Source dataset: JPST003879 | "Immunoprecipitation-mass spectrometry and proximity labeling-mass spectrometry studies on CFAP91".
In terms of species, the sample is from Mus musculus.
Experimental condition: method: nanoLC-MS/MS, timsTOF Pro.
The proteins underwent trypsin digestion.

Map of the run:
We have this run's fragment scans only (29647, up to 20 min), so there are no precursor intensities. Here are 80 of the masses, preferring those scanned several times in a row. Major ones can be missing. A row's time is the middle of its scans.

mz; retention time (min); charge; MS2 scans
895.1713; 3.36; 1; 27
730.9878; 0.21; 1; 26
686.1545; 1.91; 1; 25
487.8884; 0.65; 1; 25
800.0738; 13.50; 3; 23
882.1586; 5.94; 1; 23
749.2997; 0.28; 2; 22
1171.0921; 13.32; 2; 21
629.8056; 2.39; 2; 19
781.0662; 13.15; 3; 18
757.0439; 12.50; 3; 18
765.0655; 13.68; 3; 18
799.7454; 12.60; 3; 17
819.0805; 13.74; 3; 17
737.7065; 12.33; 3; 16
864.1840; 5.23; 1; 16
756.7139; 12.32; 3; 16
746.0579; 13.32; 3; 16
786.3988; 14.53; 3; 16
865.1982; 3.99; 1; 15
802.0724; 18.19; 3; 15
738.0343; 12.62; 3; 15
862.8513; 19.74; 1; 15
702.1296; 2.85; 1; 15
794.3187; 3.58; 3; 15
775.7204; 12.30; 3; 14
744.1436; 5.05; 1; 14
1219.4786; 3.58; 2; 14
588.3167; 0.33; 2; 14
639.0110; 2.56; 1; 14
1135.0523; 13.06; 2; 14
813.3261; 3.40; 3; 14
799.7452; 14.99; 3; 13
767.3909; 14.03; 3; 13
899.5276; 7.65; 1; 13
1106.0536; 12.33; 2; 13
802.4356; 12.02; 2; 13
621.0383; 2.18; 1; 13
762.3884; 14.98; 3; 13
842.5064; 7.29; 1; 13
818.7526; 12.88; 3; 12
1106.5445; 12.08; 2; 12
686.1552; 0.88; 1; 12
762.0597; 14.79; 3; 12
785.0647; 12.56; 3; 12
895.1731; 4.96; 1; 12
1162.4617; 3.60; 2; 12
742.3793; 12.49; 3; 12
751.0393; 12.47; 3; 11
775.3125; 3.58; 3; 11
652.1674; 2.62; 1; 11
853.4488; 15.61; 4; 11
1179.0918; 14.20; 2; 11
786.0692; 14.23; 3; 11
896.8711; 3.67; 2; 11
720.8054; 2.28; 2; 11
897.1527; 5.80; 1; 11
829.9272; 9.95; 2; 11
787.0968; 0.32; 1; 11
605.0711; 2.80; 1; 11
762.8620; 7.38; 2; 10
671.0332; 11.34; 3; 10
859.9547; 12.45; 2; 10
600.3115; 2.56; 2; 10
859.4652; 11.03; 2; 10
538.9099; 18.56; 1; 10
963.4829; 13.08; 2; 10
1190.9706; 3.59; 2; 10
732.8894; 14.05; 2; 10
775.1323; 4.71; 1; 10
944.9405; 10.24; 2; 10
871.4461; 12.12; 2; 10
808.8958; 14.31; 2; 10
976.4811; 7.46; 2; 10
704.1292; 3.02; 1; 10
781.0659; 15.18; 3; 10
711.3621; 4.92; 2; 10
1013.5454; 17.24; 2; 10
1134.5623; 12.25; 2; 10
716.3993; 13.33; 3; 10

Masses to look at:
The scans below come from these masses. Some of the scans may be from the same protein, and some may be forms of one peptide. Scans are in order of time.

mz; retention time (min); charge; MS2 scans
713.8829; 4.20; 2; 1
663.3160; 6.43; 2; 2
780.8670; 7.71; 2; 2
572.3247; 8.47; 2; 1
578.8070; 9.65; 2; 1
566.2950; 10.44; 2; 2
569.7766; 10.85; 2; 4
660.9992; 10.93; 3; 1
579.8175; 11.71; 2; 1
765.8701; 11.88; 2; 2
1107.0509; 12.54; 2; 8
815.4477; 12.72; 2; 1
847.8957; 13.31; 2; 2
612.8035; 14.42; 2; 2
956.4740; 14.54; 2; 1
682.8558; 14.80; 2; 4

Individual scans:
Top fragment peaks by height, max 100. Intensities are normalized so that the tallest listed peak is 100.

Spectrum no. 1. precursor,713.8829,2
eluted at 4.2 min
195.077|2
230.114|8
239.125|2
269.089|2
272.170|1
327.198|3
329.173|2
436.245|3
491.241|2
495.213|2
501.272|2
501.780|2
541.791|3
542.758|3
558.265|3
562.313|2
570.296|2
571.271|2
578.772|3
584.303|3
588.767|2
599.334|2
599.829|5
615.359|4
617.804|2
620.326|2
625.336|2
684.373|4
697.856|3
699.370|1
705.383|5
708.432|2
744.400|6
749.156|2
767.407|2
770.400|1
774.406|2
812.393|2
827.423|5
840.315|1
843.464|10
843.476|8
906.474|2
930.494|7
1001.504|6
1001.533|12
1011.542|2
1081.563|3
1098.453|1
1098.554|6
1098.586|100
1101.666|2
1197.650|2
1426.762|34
Interpretation: TQVPASVESQKPR 99%
Annotated peaks:
y10	1098.586
precursor	1426.762
y9	1001.533
y7	843.464
b2	230.114
y8	930.494
y6	744.400
precursor-NH3²⁺	705.383
y5	615.359
y10-NH3	1081.563
b6	584.303
y9²⁺	501.272
y11²⁺	599.334
y11	1197.650
int. PASVES	571.271
y2	272.170

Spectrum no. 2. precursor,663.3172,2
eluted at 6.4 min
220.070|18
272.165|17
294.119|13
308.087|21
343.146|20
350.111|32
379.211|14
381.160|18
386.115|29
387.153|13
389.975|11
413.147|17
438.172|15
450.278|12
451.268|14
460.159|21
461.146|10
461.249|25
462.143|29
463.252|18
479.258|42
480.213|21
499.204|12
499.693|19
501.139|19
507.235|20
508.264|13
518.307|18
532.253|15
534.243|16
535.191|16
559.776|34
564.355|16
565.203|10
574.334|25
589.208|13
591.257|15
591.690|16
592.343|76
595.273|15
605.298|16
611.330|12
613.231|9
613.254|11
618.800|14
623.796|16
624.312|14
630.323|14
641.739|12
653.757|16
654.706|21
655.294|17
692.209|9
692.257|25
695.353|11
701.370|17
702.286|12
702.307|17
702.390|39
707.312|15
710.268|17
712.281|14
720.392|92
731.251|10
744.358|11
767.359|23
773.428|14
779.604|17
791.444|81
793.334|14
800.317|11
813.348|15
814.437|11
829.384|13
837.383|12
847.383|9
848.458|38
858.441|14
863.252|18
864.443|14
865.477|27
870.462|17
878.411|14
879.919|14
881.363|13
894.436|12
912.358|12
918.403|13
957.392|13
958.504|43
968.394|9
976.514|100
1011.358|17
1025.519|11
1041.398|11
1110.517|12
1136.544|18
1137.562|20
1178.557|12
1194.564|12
Interpretation: EIVHIQAGQC[+57.0215]GN 50% / EIVHLQAGQC[+57.0215]GN 50%
These differ only by I and L, which have the same mass.
Annotated peaks (best match):
b9	976.514
b6	720.392
b7	791.444
b5	592.343
b9-H2O	958.504
b4	479.258
b6-H2O	702.390
b8	848.458
b10-H2O²⁺	559.776
y3	350.111
b4-H2O	461.249
b5-H2O	574.334
y4-H2O	460.159
b10	1136.544
y5	535.191
a4	451.268
b7-H2O	773.428
y6-NH3	589.208
y4-NH3	461.146

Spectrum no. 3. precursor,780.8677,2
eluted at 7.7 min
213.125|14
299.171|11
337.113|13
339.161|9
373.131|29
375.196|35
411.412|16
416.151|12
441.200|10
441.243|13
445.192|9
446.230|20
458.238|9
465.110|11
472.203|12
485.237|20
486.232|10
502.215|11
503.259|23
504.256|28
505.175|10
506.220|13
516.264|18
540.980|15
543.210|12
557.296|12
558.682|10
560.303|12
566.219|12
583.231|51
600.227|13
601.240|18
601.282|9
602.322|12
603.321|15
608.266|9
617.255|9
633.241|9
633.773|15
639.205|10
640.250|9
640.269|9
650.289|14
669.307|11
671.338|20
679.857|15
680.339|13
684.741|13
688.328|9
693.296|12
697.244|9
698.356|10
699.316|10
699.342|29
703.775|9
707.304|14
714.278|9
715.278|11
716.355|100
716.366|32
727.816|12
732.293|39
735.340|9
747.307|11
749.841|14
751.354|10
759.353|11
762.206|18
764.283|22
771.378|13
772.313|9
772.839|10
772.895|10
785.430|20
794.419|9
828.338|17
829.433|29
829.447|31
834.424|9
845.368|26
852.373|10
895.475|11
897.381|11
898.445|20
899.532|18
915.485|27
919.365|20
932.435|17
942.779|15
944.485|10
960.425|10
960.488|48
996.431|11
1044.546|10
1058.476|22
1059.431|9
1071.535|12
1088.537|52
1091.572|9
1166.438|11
Interpretation: EVDEQMLNVQNKN 99%
Annotated peaks:
y12²⁺	716.355
y9	1088.537
b5-H2O	583.231
y8	960.488
b6	732.293
y3	375.196
y6	716.366
y7	829.447
int. DEQ	373.131
y6-NH3	699.342
b7	845.368
y4	503.259
b9	1058.476
b5	601.240
b7-NH3	828.338
y5	602.322
int. VDEQ	472.203
y9-NH3	1071.535
y4-NH3	486.232
int. MLNV	458.238
b6-H2O	714.278

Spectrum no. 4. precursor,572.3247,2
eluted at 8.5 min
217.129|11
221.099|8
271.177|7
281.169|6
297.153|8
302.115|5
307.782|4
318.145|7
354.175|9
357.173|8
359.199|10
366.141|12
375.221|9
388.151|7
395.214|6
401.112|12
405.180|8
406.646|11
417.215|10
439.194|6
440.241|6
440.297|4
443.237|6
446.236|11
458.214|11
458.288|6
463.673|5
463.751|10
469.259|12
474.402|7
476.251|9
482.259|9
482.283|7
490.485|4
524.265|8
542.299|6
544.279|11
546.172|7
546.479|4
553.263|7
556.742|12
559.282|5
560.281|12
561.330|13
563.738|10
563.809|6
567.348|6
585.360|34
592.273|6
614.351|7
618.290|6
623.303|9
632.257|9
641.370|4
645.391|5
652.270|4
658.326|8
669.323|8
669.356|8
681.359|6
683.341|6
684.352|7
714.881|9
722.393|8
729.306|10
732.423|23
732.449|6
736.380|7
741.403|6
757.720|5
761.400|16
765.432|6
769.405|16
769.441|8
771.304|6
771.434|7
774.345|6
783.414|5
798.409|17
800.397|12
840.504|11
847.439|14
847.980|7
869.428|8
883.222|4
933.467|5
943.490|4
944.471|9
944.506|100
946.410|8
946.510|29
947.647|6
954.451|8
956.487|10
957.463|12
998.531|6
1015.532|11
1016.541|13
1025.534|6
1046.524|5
Interpretation: KAPDFPIVEK 99%
Annotated peaks:
y8	944.506
y5	585.360
y6	732.423
b7	769.405
y7	847.439
y9 iso1	1016.541
y9	1015.532
y8-H2O²⁺	463.751
y3	375.221
int. PDFPIV	669.356
precursor-NH3²⁺	563.809
y5-H2O	567.348
y9-NH3	998.531
b5	559.282

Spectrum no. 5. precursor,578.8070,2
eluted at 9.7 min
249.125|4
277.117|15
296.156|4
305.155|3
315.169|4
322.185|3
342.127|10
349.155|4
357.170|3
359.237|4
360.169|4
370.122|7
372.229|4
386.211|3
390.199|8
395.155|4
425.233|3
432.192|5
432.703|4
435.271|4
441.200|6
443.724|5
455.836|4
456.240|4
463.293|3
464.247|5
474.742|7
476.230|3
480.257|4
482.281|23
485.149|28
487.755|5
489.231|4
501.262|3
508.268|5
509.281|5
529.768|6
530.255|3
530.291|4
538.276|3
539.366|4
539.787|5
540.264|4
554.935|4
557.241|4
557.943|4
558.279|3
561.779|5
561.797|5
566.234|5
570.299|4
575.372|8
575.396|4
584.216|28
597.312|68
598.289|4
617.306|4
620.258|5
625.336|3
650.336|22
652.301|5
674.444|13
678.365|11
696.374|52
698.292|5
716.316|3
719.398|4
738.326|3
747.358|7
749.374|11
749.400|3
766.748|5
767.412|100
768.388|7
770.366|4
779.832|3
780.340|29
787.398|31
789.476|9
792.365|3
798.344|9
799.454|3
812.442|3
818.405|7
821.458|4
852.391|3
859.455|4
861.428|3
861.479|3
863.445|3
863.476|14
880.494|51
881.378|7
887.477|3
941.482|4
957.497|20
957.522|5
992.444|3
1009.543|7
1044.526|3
Interpretation: FELAVDAVHR 99%
Annotated peaks:
y7	767.412
y5	597.312
y6	696.374
y8	880.494
y4	482.281
b2	277.117
y8-NH3	863.476
y6-H2O	678.365
b3	390.199
y9	1009.543
a2	249.125
precursor-NH3²⁺	570.299
y7-H2O	749.400

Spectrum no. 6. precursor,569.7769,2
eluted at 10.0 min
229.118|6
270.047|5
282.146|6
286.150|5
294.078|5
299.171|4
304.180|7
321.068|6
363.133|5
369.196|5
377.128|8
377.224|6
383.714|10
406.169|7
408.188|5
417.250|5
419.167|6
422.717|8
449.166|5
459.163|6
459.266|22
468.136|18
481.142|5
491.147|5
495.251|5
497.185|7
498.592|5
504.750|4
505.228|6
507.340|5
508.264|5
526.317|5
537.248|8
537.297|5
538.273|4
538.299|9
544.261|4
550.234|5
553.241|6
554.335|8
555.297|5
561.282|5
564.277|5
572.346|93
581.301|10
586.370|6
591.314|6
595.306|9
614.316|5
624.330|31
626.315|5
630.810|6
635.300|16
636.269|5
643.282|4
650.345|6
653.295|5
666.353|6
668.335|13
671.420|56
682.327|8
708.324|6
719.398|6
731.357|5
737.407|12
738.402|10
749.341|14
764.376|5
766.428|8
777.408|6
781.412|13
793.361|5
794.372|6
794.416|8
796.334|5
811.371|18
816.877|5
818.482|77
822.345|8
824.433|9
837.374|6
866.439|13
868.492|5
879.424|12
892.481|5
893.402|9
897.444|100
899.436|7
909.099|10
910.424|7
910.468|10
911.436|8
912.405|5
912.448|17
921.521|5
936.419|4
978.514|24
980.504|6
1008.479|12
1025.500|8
Interpretation: C[+57.0215]C[+57.0215]FVLGVQR 99%
Annotated peaks:
y5	572.346
y7	818.482
y6	671.420
y8	978.514
y4	459.266
b3	468.136
b2	321.068
y2-NH3	286.150
int. FVLG	417.250

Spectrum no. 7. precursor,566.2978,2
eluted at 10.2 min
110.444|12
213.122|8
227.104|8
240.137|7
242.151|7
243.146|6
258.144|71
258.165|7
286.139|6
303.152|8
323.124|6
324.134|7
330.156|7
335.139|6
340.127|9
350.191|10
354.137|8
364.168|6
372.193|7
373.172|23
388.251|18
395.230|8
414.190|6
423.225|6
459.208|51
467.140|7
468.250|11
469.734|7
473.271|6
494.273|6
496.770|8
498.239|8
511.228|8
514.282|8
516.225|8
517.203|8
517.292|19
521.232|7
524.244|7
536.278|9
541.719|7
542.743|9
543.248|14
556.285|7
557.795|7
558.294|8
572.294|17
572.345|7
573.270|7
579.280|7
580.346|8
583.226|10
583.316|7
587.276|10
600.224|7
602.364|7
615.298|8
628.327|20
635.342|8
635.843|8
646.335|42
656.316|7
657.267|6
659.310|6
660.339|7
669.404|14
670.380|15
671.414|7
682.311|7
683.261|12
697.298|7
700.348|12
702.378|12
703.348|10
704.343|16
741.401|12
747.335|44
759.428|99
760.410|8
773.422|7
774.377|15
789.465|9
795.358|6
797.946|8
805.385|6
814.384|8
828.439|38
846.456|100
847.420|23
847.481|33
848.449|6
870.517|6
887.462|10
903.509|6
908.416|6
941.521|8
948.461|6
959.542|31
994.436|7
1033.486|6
Interpretation: [+57.0215]-DLSLEEIQK 85%
Annotated peaks:
y7	846.456
y6	759.428
a2	258.144
int. SLEE	459.208
y5	646.335
y7-H2O	828.439
y8	959.542
b3	373.172
y5-H2O	628.327
y4	517.292
y3	388.251
b4-H2O	468.250
y8-H2O	941.521
b5	615.298
b2	286.139

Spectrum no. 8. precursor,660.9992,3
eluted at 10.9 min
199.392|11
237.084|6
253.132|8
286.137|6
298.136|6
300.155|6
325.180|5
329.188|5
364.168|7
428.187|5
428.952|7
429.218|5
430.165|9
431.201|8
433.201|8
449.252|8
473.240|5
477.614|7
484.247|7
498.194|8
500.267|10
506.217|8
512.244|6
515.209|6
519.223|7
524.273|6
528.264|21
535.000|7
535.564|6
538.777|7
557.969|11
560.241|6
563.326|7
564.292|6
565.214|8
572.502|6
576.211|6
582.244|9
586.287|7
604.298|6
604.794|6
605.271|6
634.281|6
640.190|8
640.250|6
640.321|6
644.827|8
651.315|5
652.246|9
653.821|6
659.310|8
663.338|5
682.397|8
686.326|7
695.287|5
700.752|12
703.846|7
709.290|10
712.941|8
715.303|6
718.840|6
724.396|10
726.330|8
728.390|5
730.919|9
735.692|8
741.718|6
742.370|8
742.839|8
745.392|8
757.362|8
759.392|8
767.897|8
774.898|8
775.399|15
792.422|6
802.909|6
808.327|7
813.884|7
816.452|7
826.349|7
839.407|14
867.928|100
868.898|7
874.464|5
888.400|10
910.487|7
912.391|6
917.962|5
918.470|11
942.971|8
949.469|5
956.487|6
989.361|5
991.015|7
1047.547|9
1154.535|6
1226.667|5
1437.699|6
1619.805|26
Interpretation: FVDAIEVC[+57.0215]HSVLTEHPK 99%
Annotated peaks:
y15²⁺	867.928
y14	1619.805
y13²⁺ iso1	775.399
y6	724.396
y9	1047.547
y13²⁺	774.898
y11-H2O²⁺	644.827
b4	433.201
y8	910.487
int. DAI	300.155
y10²⁺ iso1	604.794
y9²⁺	524.273
y10²⁺	604.298
int. VDA	286.137
y11²⁺	653.821

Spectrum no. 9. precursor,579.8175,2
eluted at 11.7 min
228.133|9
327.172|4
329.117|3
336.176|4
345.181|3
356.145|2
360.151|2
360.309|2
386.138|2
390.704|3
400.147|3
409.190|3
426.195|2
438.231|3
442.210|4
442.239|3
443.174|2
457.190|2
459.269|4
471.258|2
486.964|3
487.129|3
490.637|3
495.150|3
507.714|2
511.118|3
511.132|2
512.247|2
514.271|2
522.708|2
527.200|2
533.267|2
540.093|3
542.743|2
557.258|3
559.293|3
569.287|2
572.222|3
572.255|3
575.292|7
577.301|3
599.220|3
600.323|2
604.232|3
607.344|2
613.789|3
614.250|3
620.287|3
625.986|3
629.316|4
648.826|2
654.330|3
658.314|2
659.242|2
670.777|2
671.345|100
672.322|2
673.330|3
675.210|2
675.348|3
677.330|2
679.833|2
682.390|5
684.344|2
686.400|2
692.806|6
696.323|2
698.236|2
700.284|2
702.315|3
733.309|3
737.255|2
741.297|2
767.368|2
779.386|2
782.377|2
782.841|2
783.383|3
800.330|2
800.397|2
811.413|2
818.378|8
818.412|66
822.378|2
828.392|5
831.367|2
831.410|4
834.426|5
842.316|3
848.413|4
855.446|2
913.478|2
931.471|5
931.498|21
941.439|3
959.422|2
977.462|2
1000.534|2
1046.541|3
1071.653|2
Interpretation: LNIFPDGGVAR 99%
Annotated peaks:
y7	671.345
y8	818.412
y9	931.498
b2	228.133
y7²⁺	336.176
y5	459.269
y7-H2O²⁺	327.172
y5-NH3	442.239
y8-H2O	800.397
b4-NH3	471.258
int. PDGGV	426.195
int. FPD	360.151
y10-H2O²⁺	514.271
b9	913.478

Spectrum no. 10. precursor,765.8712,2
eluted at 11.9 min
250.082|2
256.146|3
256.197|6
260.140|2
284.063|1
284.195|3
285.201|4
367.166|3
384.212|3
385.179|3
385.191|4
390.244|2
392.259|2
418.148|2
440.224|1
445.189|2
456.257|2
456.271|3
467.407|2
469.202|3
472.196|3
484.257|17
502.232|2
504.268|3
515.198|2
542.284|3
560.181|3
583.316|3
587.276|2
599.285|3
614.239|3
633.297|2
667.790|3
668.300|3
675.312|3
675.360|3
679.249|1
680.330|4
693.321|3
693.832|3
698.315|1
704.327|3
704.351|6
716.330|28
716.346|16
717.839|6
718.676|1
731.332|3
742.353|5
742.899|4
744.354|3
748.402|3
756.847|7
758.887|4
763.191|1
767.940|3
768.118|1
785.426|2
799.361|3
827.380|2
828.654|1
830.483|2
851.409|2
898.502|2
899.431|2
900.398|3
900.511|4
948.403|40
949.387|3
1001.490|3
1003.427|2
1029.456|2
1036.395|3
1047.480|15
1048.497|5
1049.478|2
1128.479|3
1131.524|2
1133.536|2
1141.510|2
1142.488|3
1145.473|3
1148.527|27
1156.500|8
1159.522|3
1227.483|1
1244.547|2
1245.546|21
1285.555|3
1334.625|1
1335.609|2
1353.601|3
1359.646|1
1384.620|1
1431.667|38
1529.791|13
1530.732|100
Interpretation: VPWTVDEAEDLEK 99%
Annotated peaks:
precursor	1530.732
y8	948.403
y12	1431.667
y12²⁺	716.330
y10	1148.527
b4	484.257
y9	1047.480
y6	704.351
b6-H2O	680.330
y4	504.268
b5	583.316
b10	1142.488
a4	456.257
y10-NH3	1131.524
y9-H2O	1029.456
int. TVDE	445.189
y5	633.297
b7	827.380
y11	1334.625
b12	1384.620

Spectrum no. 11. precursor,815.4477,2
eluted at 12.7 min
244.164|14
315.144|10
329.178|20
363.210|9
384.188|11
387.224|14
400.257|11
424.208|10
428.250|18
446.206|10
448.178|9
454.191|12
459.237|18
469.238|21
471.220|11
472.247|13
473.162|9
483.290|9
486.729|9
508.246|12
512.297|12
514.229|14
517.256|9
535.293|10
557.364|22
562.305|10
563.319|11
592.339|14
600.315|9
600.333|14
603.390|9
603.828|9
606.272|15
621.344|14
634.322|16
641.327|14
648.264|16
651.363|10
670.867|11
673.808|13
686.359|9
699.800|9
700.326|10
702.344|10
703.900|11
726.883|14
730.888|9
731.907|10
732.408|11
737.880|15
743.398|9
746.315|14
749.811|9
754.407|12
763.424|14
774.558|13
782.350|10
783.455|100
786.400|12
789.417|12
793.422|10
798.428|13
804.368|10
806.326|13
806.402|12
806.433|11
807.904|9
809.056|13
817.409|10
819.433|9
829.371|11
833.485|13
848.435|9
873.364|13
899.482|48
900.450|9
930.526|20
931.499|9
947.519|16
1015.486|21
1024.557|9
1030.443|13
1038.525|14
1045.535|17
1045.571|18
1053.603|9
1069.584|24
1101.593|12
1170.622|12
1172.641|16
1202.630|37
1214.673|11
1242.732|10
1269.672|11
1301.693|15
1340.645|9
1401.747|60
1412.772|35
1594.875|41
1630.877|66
Interpretation: VTQVTGNFPEPLLSK 90%
Annotated peaks:
y7	783.455
y11	1202.630
y5	557.364
y8	930.526
b3	329.178
b4	428.250
y12	1301.693
y10	1101.593
a4	400.257
precursor-H2O²⁺	806.433
y12²⁺	651.363

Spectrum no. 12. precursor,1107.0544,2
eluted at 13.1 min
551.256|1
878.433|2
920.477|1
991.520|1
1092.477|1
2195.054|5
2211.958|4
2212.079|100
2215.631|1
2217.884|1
Interpretation: LGEHNIDVLEGGEQFIDAEK 60%
Annotated peaks:
b8	878.433
b9	991.520
b5	551.256

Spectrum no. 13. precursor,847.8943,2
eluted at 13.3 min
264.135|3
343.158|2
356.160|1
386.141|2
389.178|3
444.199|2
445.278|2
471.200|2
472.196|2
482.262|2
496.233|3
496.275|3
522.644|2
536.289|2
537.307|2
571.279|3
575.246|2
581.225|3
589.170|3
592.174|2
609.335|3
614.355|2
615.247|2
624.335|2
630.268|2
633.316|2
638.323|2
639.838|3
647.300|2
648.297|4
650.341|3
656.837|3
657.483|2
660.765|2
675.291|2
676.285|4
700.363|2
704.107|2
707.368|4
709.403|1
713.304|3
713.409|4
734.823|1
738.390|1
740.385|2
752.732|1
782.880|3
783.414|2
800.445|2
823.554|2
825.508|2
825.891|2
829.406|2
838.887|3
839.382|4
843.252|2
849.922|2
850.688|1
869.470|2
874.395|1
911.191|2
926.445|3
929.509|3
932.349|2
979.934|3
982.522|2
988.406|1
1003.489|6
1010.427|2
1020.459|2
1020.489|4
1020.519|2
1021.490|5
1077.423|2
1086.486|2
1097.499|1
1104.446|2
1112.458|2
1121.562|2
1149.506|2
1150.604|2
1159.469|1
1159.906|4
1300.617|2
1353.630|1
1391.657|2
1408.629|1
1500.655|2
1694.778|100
Interpretation: [+57.0215]-HFEGFPTDGNFELK 35%
Annotated peaks:
precursor	1694.778
y9-NH3	1003.489
y9 iso1	1021.490
y9	1020.489
y6	707.368
precursor-NH3²⁺	839.382
precursor-H2O²⁺	838.887
y5	650.341
b3	471.200
b5	675.291
y5-NH3	633.316
b8	988.406
b10	1159.469
y12	1353.630

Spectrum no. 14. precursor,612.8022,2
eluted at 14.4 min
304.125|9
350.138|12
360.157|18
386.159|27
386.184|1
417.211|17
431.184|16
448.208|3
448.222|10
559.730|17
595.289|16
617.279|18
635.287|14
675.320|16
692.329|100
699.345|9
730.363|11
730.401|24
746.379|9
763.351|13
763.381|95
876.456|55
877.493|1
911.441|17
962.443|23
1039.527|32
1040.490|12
Interpretation: ANYLAPFDWK 99%
Annotated peaks:
y5	692.329
y6	763.381
y7	876.456
y8	1039.527
int. PFD	360.157
y3-NH3	431.184
y4	595.289
y5-NH3	675.320
y3	448.222

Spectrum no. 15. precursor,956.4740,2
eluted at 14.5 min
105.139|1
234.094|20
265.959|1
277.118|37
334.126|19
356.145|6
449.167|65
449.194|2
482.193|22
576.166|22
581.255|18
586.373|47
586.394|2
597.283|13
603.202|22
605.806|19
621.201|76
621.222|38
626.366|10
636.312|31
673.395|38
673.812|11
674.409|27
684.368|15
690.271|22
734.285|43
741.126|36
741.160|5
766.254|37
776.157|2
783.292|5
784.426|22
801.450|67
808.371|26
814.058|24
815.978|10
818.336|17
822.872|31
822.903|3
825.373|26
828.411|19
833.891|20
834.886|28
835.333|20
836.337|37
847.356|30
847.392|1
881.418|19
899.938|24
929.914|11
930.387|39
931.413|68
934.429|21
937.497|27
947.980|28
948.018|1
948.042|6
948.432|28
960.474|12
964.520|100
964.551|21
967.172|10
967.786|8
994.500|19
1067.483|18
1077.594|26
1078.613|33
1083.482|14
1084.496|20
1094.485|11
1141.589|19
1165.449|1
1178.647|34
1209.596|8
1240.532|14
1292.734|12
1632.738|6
Interpretation: [+57.0215]-FEDGDLTLYQSNAILR 45% / FED[+57.0215]GDLTLYQSNAILR 25%
These differ only in where the modification sits.
Annotated peaks (best match):
y8	964.520
y7	801.450
b3	449.167
y5	586.373
b6	734.285
y6	673.395
b5	621.222
y10	1178.647
precursor-NH3²⁺	947.980
b8	948.432
y9	1077.594
b5-H2O	603.202
y7-NH3	784.426
b7	835.333

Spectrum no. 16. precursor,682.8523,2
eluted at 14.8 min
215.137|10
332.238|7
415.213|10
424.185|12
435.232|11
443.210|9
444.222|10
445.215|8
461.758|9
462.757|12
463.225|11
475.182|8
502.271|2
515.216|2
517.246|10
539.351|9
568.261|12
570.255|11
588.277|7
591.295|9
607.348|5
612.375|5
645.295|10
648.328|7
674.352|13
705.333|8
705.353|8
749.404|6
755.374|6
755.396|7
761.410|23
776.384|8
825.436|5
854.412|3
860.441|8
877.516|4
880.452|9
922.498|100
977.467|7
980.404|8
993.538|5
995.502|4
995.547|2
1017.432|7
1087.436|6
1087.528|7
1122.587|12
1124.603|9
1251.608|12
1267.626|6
Interpretation: LEEAPAFFELAK 99%
Annotated peaks:
y8	922.498
precursor-NH3²⁺	674.352
y10	1122.587
int. FFE	424.185
y11	1251.608
a2	215.137
b4	443.210
y8²⁺	461.758
int. PAFFEL	705.353
y9	993.538
y7	825.436
y5	607.348

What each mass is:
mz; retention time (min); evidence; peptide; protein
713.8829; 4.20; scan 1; TQVPASVESQKPR; Bbs4
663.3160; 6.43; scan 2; EIVHIQAGQC[+57.0215]GN (I or L uncertain); Tubb4b (or a close relative)
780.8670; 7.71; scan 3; EVDEQMLNVQNKN; Tubb4b (or a close relative)
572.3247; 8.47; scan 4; KAPDFPIVEK; Bbs4
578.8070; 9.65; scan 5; FELAVDAVHR; Atxn2l
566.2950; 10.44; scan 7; [+57.0215]-DLSLEEIQK; Stmn1 (or a close relative)
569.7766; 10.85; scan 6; C[+57.0215]C[+57.0215]FVLGVQR; Tcp11
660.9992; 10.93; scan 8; FVDAIEVC[+57.0215]HSVLTEHPK; Ttc21a
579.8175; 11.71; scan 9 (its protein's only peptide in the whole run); LNIFPDGGVAR; Allc (rests on one peptide)
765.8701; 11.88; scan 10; VPWTVDEAEDLEK; Ttc21a
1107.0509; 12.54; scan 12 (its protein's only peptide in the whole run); LGEHNIDVLEGGEQFIDAEK (uncertain); RIKEN cDNA 1810009J06 gene (Q9CPN7), if the peptide is right (rests on one peptide)
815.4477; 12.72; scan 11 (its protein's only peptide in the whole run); VTQVTGNFPEPLLSK; Adad1 (rests on one peptide)
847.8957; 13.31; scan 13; [+57.0215]-HFEGFPTDGNFELK (only a guess); Ptgr1, if the peptide is right
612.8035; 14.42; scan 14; ANYLAPFDWK; Bbs4
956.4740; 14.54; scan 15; [+57.0215]-FEDGDLTLYQSNAILR (only a guess); Gstp1 (or a close relative), if the peptide is right
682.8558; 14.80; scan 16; LEEAPAFFELAK; Ttc21a

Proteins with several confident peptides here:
- Scans 1, 4 and 14: 3 peptides of BBSome complex member BBS4 (Bbs4, Q8C1Z7). These scans cover residues 10-22, 25-34 and 296-305 of its 520 residues.
- Scans 2 and 3: 2 peptides of Tubulin beta-4B chain (Tubb4b, P68372). These scans cover residues 3-14 and 325-337 of its 445 residues. Each could also come from a close relative.
- Scans 8, 10 and 16: 3 peptides of Tetratricopeptide repeat protein 21A (Ttc21a, Q8C0S4). These scans cover residues 1001-1012, 1184-1196 and 1280-1296 of its 1314 residues.